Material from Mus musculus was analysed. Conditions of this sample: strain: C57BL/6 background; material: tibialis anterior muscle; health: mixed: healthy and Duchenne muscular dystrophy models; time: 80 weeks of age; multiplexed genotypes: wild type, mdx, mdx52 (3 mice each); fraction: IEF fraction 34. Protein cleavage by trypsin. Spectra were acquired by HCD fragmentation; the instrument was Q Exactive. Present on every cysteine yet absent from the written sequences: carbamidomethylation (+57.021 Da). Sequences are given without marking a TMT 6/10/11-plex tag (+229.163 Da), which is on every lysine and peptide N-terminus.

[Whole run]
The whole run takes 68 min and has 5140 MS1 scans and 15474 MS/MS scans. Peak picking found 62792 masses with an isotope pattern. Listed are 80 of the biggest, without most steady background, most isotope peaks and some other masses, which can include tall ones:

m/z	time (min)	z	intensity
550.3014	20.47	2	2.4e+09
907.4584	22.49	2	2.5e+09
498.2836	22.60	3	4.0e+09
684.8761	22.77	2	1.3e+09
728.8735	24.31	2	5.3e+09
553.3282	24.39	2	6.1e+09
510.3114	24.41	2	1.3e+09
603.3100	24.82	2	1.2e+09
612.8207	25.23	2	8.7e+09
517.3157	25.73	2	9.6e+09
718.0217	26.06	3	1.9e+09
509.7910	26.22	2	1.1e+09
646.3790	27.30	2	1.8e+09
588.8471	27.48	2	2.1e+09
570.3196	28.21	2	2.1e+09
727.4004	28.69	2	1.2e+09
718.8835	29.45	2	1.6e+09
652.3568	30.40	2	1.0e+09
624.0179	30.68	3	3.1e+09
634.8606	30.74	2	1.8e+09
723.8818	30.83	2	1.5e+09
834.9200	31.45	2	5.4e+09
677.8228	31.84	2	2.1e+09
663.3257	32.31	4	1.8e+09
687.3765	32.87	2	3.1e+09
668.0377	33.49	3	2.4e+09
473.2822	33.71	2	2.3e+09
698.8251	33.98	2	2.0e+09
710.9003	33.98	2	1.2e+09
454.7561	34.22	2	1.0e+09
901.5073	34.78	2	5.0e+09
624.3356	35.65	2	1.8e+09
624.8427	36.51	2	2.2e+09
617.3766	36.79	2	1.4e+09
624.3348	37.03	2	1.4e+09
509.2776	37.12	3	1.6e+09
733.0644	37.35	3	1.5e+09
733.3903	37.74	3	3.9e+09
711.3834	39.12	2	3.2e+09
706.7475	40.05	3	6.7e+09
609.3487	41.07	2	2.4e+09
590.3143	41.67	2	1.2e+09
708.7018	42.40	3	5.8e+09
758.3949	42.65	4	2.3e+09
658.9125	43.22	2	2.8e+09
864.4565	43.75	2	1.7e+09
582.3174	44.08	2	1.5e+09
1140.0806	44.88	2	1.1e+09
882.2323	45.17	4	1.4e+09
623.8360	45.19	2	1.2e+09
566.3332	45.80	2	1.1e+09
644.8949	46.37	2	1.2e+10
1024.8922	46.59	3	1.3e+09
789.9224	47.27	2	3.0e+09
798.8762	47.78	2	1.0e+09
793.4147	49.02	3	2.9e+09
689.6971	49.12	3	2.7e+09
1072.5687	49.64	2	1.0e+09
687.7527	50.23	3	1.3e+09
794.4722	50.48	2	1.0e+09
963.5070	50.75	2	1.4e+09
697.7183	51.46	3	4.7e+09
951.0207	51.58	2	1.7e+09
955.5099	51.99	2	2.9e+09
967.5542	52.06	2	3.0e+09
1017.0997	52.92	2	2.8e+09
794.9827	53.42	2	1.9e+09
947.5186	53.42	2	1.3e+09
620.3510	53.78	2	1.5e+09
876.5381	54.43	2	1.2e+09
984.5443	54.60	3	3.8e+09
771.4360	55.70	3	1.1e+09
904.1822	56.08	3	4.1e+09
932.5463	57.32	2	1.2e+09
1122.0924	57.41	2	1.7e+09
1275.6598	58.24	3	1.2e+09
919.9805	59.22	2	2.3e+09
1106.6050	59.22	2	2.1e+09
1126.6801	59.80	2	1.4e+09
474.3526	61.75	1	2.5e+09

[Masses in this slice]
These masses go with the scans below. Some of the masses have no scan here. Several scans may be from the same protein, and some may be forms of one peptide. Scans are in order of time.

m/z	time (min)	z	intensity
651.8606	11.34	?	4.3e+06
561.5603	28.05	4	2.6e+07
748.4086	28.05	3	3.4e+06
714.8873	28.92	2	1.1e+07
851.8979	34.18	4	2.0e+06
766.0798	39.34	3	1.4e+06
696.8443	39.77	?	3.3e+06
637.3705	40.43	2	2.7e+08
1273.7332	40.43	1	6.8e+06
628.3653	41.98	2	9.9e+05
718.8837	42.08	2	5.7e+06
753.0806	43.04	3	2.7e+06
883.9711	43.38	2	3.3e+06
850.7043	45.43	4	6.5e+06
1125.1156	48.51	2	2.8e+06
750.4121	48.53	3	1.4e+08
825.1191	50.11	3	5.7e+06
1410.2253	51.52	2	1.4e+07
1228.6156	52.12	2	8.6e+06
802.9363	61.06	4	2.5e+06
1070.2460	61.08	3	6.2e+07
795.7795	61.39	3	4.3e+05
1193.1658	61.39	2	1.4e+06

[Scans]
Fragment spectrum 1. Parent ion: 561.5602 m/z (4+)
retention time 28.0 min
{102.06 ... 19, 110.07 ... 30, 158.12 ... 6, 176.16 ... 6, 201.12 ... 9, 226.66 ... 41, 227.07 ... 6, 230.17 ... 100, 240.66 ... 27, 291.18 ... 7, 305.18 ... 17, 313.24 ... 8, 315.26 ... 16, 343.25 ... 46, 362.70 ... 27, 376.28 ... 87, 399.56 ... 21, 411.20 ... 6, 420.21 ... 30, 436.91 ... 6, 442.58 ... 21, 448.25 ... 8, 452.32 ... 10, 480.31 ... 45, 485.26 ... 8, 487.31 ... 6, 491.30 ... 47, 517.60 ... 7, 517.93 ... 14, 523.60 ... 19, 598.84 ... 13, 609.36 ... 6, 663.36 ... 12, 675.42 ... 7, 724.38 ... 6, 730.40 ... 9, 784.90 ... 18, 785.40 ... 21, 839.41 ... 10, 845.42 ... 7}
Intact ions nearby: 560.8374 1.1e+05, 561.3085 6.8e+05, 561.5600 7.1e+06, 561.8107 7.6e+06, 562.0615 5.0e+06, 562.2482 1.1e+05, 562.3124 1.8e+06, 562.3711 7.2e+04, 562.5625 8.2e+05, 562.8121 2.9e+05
Suggested sequence: LHEDDKEQDIADK
Reliability: 0.99
Source protein: Solute carrier family 12 member 2 (Slc12a2, P55012)
Annotated peaks:
- whole tag, 230.17
- y1, 376.28
- y2, 491.30
- b1, 343.25
- b2, 480.31
- b5²⁺, 420.21
- H immonium, 110.07
- b4²⁺, 362.70
- b2²⁺, 240.66
- b7³⁺, 442.58
- b6³⁺, 399.56
- b9²⁺ M+1, 785.40
- b9³⁺, 523.60
- E immonium, 102.06
- b9²⁺, 784.90
- b3²⁺, 305.18
- a1, 315.26
- b6²⁺, 598.84
- b7²⁺, 663.36
- a2, 452.32
- b5, 839.41
- internal DKEQ, 730.40
- b8³⁺, 485.26
- y4, 675.42
- internal KE, 487.31
- b5-H2O²⁺, 411.20
- b4, 724.38
- b3, 609.36

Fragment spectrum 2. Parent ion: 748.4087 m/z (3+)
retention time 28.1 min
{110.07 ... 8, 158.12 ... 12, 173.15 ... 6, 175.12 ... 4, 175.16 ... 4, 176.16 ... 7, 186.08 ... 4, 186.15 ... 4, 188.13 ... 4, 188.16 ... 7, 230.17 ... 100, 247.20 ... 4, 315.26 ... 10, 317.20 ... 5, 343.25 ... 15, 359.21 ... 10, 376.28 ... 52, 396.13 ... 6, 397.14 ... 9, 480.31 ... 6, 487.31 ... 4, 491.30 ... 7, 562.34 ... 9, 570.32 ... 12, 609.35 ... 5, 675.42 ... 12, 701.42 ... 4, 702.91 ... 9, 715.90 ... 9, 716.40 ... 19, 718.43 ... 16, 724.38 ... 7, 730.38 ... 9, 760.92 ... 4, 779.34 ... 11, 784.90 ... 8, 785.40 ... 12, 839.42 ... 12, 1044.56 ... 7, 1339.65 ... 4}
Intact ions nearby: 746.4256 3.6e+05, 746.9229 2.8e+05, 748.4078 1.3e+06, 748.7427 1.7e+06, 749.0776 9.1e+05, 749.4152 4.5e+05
Same neutral mass as scan 1, at another charge and at about the same time. Shared peaks include scan 1's b2, b3, b4, b5, b9²⁺, y1, y2 and y4.
Suggested sequence: LHEDDKEQDIADK
Reliability: 0.99
Source protein: Solute carrier family 12 member 2 (Slc12a2, P55012)
Annotated peaks:
- whole tag, 230.17
- y1, 376.28
- b1, 343.25
- y4, 675.42
- b9²⁺ M+1, 785.40
- b5, 839.42
- a1, 315.26
- y8²⁺, 702.91
- y3, 562.34
- H immonium, 110.07
- b9²⁺, 784.90
- b4, 724.38
- y2, 491.30
- b2, 480.31
- b3, 609.35

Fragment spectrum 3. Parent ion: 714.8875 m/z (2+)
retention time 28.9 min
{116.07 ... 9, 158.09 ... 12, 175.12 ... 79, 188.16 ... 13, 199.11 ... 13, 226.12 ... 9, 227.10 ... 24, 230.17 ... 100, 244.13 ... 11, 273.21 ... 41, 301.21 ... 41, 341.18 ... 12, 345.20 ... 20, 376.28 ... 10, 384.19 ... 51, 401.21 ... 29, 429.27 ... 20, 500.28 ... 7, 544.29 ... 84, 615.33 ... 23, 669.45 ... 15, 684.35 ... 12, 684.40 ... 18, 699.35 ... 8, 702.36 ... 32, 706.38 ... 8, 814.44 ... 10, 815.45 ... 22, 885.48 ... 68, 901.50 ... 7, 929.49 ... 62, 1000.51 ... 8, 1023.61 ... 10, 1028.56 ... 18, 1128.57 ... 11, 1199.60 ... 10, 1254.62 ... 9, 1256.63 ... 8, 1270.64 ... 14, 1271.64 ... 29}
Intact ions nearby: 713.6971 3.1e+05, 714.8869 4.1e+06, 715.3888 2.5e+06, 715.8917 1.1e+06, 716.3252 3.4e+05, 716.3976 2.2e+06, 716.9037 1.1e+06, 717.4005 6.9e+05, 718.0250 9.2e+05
Suggested sequence: AQDASLNVPER
Reliability: 0.99
Source protein: Myb-binding protein 1A (Mybbp1a, Q7TPV4)
Annotated peaks:
- whole tag, 230.17
- b3, 544.29
- y1, 175.12
- y8, 885.48
- b7, 929.49
- y3-NH3, 384.19
- b1, 301.21
- a1, 273.21
- b5, 702.36
- y3, 401.21
- internal PE, 227.10
- b4, 615.33
- b6, 815.45
- b2, 429.27
- b8, 1028.56
- internal PE-CO, 199.11
- b5-H2O, 684.35
- y1-NH3, 158.09
- y10, 1128.57
- y7, 814.44
- y9, 1000.51
- prec-NH3²⁺, 706.38
- y4, 500.28
- a7, 901.50

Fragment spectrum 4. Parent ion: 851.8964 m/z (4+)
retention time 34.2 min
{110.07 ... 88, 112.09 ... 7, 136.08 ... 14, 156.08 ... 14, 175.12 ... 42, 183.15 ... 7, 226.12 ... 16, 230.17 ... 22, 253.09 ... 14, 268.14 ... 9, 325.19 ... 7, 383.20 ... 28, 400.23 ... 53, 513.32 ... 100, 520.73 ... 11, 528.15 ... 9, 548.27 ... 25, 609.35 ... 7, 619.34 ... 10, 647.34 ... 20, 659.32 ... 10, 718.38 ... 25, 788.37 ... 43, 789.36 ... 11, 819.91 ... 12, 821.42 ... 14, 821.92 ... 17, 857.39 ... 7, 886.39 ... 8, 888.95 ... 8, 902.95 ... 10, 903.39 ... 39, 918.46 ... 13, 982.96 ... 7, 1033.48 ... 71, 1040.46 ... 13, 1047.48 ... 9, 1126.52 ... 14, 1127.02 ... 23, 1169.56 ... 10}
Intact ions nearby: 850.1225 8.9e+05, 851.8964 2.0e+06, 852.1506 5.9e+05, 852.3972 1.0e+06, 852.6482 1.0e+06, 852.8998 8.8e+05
Suggested sequence: GTCVAAEDQRPINYCETGLHN[+0.9840]CDIPQR
Reliability: 0.90
Source protein: Nidogen-1 (Nid1, P10493)
Annotated peaks:
- y4, 513.32
- H immonium, 110.07
- b8, 1033.48
- y3, 400.23
- y6, 788.37
- y1, 175.12
- y7, 903.39
- y3-NH3, 383.20
- b5, 718.38
- b3, 548.27
- b18²⁺ M+1, 1127.02
- whole tag, 230.17
- b4, 647.34
- b13²⁺ M+1, 821.92
- internal PQ, 226.12
- internal HN[+0.9840], 253.09
- b13²⁺, 821.42
- b18²⁺, 1126.52
- Y immonium, 136.08
- y8, 1040.46
- b7, 918.46
- y8²⁺, 520.73
- b14²⁺, 902.95
- b10²⁺, 659.32
- a4, 619.34
- b16²⁺, 1047.48
- internal HN[+0.9840]CD, 528.15
- b15²⁺, 982.96
- internal PIN, 325.19
- R-NH3 immonium, 112.09

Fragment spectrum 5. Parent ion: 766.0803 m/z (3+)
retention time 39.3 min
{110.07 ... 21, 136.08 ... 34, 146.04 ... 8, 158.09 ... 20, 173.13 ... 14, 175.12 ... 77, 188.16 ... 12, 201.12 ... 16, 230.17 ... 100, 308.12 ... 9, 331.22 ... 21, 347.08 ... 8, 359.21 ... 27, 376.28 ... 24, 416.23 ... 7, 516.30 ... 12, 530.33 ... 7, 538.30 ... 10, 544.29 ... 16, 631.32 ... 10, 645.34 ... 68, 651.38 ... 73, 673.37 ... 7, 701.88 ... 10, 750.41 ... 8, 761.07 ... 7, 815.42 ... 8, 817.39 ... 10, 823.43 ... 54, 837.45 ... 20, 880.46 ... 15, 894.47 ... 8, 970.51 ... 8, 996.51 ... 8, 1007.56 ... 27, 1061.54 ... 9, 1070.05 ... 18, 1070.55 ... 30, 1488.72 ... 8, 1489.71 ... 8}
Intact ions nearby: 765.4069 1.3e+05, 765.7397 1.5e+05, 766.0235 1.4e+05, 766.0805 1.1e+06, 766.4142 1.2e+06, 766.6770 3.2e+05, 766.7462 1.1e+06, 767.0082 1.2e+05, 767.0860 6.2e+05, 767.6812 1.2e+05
Suggested sequence: EGQSGEKDIQDIYSIR
Reliability: 0.99
Source protein: Focadhesin (Focad, A2AKG8)
Annotated peaks:
- whole tag, 230.17
- y1, 175.12
- y5, 651.38
- b8²⁺, 645.34
- b11²⁺, 823.43
- Y immonium, 136.08
- b1, 359.21
- y8, 1007.56
- a1, 331.22
- y1-NH3, 158.09
- b3, 544.29
- internal SI, 201.12
- internal SI-CO, 173.13
- a3, 516.30
- y4, 538.30
- b9²⁺, 701.88
- b4, 631.32
- b6, 817.39
- y7, 894.47
- b14-NH3²⁺, 996.51
- b2, 416.23

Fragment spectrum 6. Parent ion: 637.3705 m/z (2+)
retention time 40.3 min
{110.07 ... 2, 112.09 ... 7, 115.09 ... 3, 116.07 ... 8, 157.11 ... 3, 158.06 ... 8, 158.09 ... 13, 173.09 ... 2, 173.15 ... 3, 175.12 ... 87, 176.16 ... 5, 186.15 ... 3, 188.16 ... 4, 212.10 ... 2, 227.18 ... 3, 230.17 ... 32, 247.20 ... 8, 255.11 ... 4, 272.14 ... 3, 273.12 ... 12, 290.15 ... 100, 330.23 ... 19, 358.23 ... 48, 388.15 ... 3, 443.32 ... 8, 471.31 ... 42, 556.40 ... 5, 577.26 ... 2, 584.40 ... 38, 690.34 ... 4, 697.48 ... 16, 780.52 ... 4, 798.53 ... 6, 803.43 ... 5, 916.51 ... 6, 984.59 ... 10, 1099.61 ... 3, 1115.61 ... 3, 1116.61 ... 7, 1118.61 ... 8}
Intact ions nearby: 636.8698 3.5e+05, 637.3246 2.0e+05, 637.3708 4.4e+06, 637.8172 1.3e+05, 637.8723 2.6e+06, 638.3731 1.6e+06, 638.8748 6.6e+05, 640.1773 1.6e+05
Suggested sequence: QLLLTADDR
Reliability: 0.99
Source protein: Fructose-bisphosphate aldolase A (Aldoa, P05064)
Annotated peaks:
- y2, 290.15
- y1, 175.12
- b1, 358.23
- b2, 471.31
- b3, 584.40
- whole tag, 230.17
- a1, 330.23
- b4, 697.48
- y1-NH3, 158.09
- y2-NH3, 273.12
- b7, 984.59
- a2, 443.32
- R-NH3 immonium, 112.09
- y8, 916.51
- b5, 798.53
- y7, 803.43
- a3, 556.40
- y6, 690.34
- b5-H2O, 780.52
- internal LL, 227.18
- y1-H2O, 157.11
- b8, 1099.61
- y3-NH3, 388.15
- y2-H2O, 272.14
- internal TA, 173.09
- y5, 577.26

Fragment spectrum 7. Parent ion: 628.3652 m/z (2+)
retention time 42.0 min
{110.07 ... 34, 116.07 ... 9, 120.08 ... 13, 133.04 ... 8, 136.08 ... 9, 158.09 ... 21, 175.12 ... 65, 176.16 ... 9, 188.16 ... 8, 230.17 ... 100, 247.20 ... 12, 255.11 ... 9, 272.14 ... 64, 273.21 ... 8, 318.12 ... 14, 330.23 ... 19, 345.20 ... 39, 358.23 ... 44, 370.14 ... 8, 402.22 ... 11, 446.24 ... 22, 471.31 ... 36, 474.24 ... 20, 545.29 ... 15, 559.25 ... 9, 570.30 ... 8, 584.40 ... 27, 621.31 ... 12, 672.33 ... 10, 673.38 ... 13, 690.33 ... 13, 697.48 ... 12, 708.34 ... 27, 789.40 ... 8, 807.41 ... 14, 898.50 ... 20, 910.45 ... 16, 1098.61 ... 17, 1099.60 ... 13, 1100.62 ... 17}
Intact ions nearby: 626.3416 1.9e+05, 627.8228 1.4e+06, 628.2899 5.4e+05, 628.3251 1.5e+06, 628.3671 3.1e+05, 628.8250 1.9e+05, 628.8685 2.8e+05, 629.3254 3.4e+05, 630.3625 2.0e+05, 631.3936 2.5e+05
Against scan 6, this peptide measures about 18.01 Da lighter. Recurring here: scan 6's b1, b2, b3, b4 and y1. Shifted by that mass: scan 6's y2 to 272.14, y5 to 559.25, y6 to 672.33, y8 to 898.50.
Suggested sequence: QLLLTADD[-18.0106]R
Reliability: 0.90
Source protein: Fructose-bisphosphate aldolase A (Aldoa, P05064)
Annotated peaks:
- whole tag, 230.17
- y1, 175.12
- y2, 272.14
- b1, 358.23
- b2, 471.31
- b3, 584.40
- y1-NH3, 158.09
- y8, 898.50
- a1, 330.23
- b4, 697.48
- y6, 672.33
- y2-NH3, 255.11
- y5, 559.25
- y3-NH3, 370.14

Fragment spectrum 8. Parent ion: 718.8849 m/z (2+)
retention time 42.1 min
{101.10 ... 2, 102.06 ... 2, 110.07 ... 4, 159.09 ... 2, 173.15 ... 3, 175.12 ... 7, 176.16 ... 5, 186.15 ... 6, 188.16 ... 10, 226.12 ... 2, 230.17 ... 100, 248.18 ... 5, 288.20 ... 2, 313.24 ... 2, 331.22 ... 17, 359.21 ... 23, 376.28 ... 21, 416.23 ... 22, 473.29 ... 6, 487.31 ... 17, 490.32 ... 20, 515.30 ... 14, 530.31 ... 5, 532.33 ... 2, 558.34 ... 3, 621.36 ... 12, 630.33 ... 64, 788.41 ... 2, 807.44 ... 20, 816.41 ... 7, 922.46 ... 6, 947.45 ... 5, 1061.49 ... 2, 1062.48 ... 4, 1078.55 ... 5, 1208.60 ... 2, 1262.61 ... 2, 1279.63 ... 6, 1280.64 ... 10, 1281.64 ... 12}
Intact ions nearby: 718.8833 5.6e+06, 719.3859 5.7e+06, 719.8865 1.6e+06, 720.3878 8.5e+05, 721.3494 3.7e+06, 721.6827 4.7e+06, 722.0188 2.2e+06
Suggested sequence: EGVDWMNK
Reliability: 0.99
Source protein: NADH dehydrogenase [ubiquinone] flavoprotein 1, mitochondrial (Ndufv1, Q91YT0)
Annotated peaks:
- whole tag, 230.17
- b4, 630.33
- b1, 359.21
- b2, 416.23
- y1, 376.28
- y4, 807.44
- y2, 490.32
- a1, 331.22
- a3, 487.31
- b3, 515.30
- y3, 621.36
- b5, 816.41
- y5, 922.46
- y2-NH3, 473.29
- y7, 1078.55
- b6, 947.45
- W immonium, 159.09
- b7, 1061.49
- a5, 788.41
- E immonium, 102.06

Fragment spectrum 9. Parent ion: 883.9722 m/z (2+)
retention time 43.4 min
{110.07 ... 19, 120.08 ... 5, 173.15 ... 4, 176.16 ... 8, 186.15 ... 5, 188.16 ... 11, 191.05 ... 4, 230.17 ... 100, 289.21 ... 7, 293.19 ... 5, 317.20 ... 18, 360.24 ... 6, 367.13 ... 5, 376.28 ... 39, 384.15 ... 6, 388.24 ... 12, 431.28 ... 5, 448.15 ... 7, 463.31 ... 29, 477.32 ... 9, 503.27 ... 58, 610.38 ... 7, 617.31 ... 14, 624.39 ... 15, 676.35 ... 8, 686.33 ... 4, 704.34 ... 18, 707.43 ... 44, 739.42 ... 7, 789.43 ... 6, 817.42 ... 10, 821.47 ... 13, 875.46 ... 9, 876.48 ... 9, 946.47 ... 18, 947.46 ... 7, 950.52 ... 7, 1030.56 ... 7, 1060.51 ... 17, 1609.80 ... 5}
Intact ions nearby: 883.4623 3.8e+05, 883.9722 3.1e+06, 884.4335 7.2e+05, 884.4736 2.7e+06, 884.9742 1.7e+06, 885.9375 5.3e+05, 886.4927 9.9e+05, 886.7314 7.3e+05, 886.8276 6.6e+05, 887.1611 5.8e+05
Suggested sequence: SADNSLENPFSK
Reliability: 0.99
Source protein: Disabled homolog 2 (Dab2, P98078)
Annotated peaks:
- whole tag, 230.17
- b3, 503.27
- y4, 707.43
- y1, 376.28
- y2, 463.31
- b7, 946.47
- b5, 704.34
- b1, 317.20
- b8, 1060.51
- b4, 617.31
- y5, 821.47
- b2, 388.24
- b6, 817.42
- prec-NH3²⁺, 875.46
- a5, 676.35
- a1, 289.21
- y6, 950.52
- y3, 610.38
- a2, 360.24
- a6, 789.43
- F immonium, 120.08
- b5-H2O, 686.33

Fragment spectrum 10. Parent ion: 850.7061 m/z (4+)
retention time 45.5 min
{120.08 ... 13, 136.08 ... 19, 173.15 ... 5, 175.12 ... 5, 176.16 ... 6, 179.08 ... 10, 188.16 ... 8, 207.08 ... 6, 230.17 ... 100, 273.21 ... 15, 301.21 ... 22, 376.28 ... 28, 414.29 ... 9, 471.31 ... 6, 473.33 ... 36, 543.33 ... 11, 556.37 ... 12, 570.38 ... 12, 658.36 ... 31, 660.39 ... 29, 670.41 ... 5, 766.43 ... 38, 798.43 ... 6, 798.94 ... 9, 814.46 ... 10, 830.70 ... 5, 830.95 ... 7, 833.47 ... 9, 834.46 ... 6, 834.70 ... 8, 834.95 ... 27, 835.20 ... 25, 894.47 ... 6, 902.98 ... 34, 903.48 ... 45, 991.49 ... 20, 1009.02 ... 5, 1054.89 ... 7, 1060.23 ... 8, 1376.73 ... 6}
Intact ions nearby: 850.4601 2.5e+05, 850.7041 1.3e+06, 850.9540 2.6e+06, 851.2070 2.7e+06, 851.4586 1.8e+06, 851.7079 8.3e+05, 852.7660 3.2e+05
Suggested sequence: ALEDFADNIKNDPDKEYNM[+15.9949]PK
Reliability: 0.90
Source protein: Exocyst complex component 7 (Exoc7, O35250)
Annotated peaks:
- whole tag, 230.17
- b12²⁺ M+1, 903.48
- y9-CH4SO²⁺, 766.43
- y2, 473.33
- b12²⁺, 902.98
- b4, 658.36
- y1, 376.28
- prec-CH4SO⁴⁺ M+1, 834.95
- prec-CH4SO⁴⁺ M+2, 835.20
- b1, 301.21
- b7, 991.49
- Y immonium, 136.08
- a1, 273.21
- F immonium, 120.08
- y3-CH4SO, 556.37
- b3, 543.33
- y9²⁺ M+1, 798.94
- y5-CH4SO, 833.47
- b2, 414.29
- prec-CH4SO⁴⁺, 834.70
- y9²⁺, 798.43
- b12-NH3²⁺, 894.47
- y4-CH4SO, 670.41
- b14²⁺, 1009.02

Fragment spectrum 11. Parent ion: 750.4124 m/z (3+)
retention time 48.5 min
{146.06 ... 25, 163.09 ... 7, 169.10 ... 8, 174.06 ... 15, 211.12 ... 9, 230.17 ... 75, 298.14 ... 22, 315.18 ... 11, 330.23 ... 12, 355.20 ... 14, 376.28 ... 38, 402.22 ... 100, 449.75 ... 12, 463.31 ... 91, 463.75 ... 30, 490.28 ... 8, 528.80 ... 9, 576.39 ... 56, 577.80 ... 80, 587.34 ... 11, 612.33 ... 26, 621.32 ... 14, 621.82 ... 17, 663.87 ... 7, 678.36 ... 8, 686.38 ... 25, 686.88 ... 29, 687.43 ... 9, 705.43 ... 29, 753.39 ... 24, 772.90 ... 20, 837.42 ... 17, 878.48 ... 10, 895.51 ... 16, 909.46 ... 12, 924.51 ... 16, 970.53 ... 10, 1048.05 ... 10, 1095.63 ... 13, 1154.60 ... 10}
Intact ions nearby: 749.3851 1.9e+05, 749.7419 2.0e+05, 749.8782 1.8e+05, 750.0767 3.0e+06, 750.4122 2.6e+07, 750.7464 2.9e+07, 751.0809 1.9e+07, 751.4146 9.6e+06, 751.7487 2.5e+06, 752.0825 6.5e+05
Suggested sequence: GDARPAEIDSLW[+3.9949]EISK
Reliability: 0.90
Source protein: NADH dehydrogenase [ubiquinone] flavoprotein 1, mitochondrial (Ndufv1, Q91YT0)
Annotated peaks:
- b2, 402.22
- y2, 463.31
- b9²⁺, 577.80
- whole tag, 230.17
- y3, 576.39
- y1, 376.28
- b7²⁺, 463.75
- y4, 705.43
- b4-NH3, 612.33
- internal PAE, 298.14
- b12²⁺, 772.90
- b13²⁺, 837.42
- b10²⁺ M+1, 621.82
- y14²⁺, 924.51
- y5, 895.51
- b10²⁺, 621.32
- b5-NH3²⁺, 355.20
- y7, 1095.63
- b7-NH3, 909.46
- b4²⁺, 315.18
- y5-NH3, 878.48
- b9, 1154.60
- y4-H2O, 687.43
- internal PA, 169.10

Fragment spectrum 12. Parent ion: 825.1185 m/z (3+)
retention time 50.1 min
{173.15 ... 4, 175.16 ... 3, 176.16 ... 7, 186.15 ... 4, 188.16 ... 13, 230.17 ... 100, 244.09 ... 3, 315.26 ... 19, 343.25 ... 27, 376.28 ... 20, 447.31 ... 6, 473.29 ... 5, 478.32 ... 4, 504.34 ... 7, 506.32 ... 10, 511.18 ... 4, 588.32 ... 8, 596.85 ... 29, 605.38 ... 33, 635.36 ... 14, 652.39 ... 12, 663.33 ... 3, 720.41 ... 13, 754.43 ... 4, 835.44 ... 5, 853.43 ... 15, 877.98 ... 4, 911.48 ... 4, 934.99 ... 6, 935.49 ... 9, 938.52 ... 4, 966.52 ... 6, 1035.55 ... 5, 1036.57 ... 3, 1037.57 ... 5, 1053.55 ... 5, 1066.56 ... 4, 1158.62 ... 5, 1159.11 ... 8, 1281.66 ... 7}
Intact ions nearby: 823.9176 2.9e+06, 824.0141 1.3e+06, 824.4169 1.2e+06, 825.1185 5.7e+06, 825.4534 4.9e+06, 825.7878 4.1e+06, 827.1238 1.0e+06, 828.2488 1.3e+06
Suggested sequence: LYEW[+31.9898]ISIDKDDTGAK
Reliability: 0.90
Source protein: Phosphatidylinositol 3,4,5-trisphosphate 5-phosphatase 2 (Inppl1, Q6P549)
Annotated peaks:
- whole tag, 230.17
- y4, 605.38
- y7²⁺, 596.85
- b1, 343.25
- y1, 376.28
- a1, 315.26
- b4, 853.43
- b3, 635.36
- y5, 720.41
- b2, 506.32
- b11²⁺ M+1, 935.49
- internal DKD, 588.32
- b8, 1281.66
- y3, 504.34
- b11²⁺, 934.99
- b5, 966.52
- y2, 447.31
- internal DK, 473.29
- y6, 835.44
- b6, 1053.55
- y10²⁺, 754.43
- internal YEW[+31.9898], 511.18
- a2, 478.32
- y12-NH3²⁺, 911.48
- a5, 938.52

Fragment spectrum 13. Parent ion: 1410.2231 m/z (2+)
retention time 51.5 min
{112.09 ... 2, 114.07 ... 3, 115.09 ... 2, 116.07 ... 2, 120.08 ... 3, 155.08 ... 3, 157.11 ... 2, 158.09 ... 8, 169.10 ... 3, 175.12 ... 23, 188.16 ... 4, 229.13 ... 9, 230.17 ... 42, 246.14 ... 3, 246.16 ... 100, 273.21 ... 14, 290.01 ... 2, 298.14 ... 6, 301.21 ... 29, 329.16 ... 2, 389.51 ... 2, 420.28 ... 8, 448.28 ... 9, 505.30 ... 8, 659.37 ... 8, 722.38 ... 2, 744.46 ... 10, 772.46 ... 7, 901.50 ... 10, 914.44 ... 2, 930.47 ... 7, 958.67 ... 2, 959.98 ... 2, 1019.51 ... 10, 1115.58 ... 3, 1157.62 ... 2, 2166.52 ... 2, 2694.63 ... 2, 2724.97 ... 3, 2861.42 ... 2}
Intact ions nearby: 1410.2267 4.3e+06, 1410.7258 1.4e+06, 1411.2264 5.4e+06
Suggested sequence: AFGPGLEPTGCIVDRPAEFTIDAR at M+1
Reliability: 0.90
Source protein: Filamin-C (Flnc, Q8VHX6)
Annotated peaks:
- y2, 246.16
- whole tag, 230.17
- b1, 301.21
- y1, 175.12
- a1, 273.21
- y9, 1019.51
- a6, 744.46
- b7, 901.50
- b2, 448.28
- y2-NH3, 229.13
- y1-NH3, 158.09
- a2, 420.28
- b5, 659.37
- b3, 505.30
- b6, 772.46
- internal PAE, 298.14
- internal GP, 155.08
- internal PA, 169.10
- F immonium, 120.08
- y6, 722.38
- R-NH3 immonium, 112.09
- y1-H2O, 157.11

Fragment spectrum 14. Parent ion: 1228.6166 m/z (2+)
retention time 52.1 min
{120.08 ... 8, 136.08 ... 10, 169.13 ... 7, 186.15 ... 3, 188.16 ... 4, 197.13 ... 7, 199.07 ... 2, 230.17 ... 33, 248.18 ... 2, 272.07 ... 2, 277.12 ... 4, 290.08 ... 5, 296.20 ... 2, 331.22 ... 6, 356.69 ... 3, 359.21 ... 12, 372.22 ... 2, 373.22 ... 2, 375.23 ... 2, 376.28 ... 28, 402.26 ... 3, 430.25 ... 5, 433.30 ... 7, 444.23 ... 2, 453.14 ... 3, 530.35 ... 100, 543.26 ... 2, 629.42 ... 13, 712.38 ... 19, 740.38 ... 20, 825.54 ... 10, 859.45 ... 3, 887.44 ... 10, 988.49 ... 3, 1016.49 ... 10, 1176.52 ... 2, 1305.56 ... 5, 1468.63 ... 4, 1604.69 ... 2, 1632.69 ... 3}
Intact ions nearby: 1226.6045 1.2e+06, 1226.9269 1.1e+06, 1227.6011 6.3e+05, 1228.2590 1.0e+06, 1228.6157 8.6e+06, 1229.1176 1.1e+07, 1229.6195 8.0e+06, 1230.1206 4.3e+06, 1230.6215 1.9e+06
Suggested sequence: EAGD[-18.0106]GVFECEYYPVVPGK
Reliability: 0.85
Source protein: Filamin-C (Flnc, Q8VHX6)
Annotated peaks:
- y3, 530.35
- whole tag, 230.17
- y1, 376.28
- b6, 740.38
- a6, 712.38
- y4, 629.42
- b1, 359.21
- b7, 887.44
- Y immonium, 136.08
- y6, 825.54
- b8, 1016.49
- F immonium, 120.08
- internal PV-CO, 169.13
- y2, 433.30
- internal PV, 197.13
- a1, 331.22
- b10, 1305.56
- internal EC, 290.08
- b2, 430.25
- b11, 1468.63
- internal FE, 277.12
- a7, 859.45
- a2, 402.26
- internal CEY, 453.14
- a8, 988.49
- b9, 1176.52
- internal PVV, 296.20
- internal EC-H2O, 272.07

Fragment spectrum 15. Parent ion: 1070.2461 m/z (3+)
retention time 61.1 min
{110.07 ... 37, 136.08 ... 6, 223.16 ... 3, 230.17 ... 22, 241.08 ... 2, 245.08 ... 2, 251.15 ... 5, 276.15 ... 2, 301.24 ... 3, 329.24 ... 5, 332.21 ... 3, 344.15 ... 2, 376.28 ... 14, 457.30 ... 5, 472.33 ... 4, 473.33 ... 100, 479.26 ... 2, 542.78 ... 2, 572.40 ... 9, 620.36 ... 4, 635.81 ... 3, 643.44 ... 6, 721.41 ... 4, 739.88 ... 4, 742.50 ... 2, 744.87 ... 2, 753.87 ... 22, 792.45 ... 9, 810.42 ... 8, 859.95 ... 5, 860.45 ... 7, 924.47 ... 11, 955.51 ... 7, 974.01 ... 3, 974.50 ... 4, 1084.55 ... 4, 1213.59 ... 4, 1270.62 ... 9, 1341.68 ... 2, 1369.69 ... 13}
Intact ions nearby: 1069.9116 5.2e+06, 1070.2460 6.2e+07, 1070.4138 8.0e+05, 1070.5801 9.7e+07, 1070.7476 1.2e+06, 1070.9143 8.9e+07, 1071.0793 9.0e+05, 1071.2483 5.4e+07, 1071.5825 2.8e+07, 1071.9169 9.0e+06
Suggested sequence: VQYTAYEEGVHLVEVLYDEVAVPK
Reliability: 0.99
Source protein: Filamin-C (Flnc, Q8VHX6)
Annotated peaks:
- y2, 473.33
- H immonium, 110.07
- b11²⁺, 753.87
- whole tag, 230.17
- y1, 376.28
- b10, 1369.69
- b14²⁺, 924.47
- y3, 572.40
- b9, 1270.62
- b5, 792.45
- b12²⁺, 810.42
- b6, 955.51
- b13²⁺ M+1, 860.45
- y4, 643.44
- Y immonium, 136.08
- b2, 457.30
- b1, 329.24
- b13²⁺, 859.95
- internal HL, 251.15
- b15²⁺ M+1, 974.50
- b4, 721.41
- b8, 1213.59
- b3, 620.36
- b7, 1084.55
- internal HL-CO, 223.16
- a1, 301.24
- b15²⁺, 974.01
- internal DE, 245.08
- internal DEV, 344.15
- a10, 1341.68
- y5, 742.50
- b11-H2O²⁺, 744.87
- internal HLVE, 479.26

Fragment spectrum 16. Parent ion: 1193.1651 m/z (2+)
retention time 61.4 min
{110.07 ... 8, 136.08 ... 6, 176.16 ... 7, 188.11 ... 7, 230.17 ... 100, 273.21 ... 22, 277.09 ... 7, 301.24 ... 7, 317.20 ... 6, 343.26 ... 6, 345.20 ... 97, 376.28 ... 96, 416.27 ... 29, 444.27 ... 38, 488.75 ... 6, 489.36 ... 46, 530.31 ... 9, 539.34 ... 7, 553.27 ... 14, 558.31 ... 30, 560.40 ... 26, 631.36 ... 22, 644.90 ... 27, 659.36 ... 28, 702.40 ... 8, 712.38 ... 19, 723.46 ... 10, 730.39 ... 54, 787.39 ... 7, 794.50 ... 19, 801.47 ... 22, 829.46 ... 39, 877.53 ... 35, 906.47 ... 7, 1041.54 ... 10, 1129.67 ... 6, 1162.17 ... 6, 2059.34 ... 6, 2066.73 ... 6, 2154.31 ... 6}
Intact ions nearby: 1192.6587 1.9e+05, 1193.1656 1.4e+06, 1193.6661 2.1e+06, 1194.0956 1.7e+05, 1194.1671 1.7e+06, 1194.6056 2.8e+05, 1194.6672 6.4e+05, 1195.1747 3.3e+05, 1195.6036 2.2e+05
Suggested sequence: DVNTAVM[+15.9949]ELLIM[+15.9949]AYALK
Reliability: 0.99
Source protein: Phosphoribosyl pyrophosphate synthase-associated protein 1 (Prpsap1, Q9D0M1)
Annotated peaks:
- whole tag, 230.17
- b1, 345.20
- y1, 376.28
- b5, 730.39
- y2, 489.36
- b6, 829.46
- b2, 444.27
- y6-CH4SO, 877.53
- b3, 558.31
- a2, 416.27
- b4, 659.36
- y3, 560.40
- a4, 631.36
- a6, 801.47
- y5, 794.50
- b5-H2O, 712.38
- b8-CH4SO, 1041.54
- y4, 723.46
- a3, 530.31
- a5, 702.40
- internal M[+15.9949]E, 277.09
- Y immonium, 136.08
- a1, 317.20

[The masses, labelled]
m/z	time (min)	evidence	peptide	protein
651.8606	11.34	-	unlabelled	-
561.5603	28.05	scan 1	LHEDDKEQDIADK	Slc12a2
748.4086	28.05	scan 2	LHEDDKEQDIADK	Slc12a2
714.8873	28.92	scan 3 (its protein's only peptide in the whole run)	AQDASLNVPER	Mybbp1a (rests on one peptide)
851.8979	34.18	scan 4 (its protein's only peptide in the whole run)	GTCVAAEDQRPINYCETGLHN[+0.9840]CDIPQR	Nid1 (rests on one peptide)
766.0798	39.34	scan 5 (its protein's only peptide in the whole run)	EGQSGEKDIQDIYSIR	Focad (rests on one peptide)
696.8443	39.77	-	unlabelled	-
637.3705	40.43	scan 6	QLLLTADDR	Aldoa
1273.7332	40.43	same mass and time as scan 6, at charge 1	QLLLTADDR	Aldoa
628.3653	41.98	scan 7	QLLLTADD[-18.0106]R	Aldoa
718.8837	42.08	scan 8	EGVDWMNK	Ndufv1
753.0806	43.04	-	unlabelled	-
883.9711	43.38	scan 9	SADNSLENPFSK	Dab2
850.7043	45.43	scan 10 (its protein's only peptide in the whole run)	ALEDFADNIKNDPDKEYNM[+15.9949]PK	Exoc7 (rests on one peptide)
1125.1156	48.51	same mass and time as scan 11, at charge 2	GDARPAEIDSLW[+3.9949]EISK	Ndufv1
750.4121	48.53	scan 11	GDARPAEIDSLW[+3.9949]EISK	Ndufv1
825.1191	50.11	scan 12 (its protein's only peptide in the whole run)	LYEW[+31.9898]ISIDKDDTGAK	Inppl1 (rests on one peptide)
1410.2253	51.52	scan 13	AFGPGLEPTGCIVDRPAEFTIDAR at M+1	Flnc
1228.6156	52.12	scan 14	EAGD[-18.0106]GVFECEYYPVVPGK	Flnc
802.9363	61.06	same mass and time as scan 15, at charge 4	VQYTAYEEGVHLVEVLYDEVAVPK	Flnc
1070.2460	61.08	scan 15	VQYTAYEEGVHLVEVLYDEVAVPK	Flnc
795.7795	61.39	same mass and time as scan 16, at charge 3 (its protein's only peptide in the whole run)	DVNTAVM[+15.9949]ELLIM[+15.9949]AYALK	Prpsap1 (rests on one peptide)
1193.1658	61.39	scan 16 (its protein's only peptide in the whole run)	DVNTAVM[+15.9949]ELLIM[+15.9949]AYALK	Prpsap1 (rests on one peptide)

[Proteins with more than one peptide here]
- Scans 8 and 11: 2 peptides of NADH dehydrogenase [ubiquinone] flavoprotein 1, mitochondrial (Ndufv1, Q91YT0). These scans cover residues 387-394 and 402-417 of its 464 residues.
- Scans 13, 14 and 15: 3 peptides of Filamin-C (Flnc, Q8VHX6). These scans cover residues 528-545, 673-696 and 1315-1338 of its 2726 residues.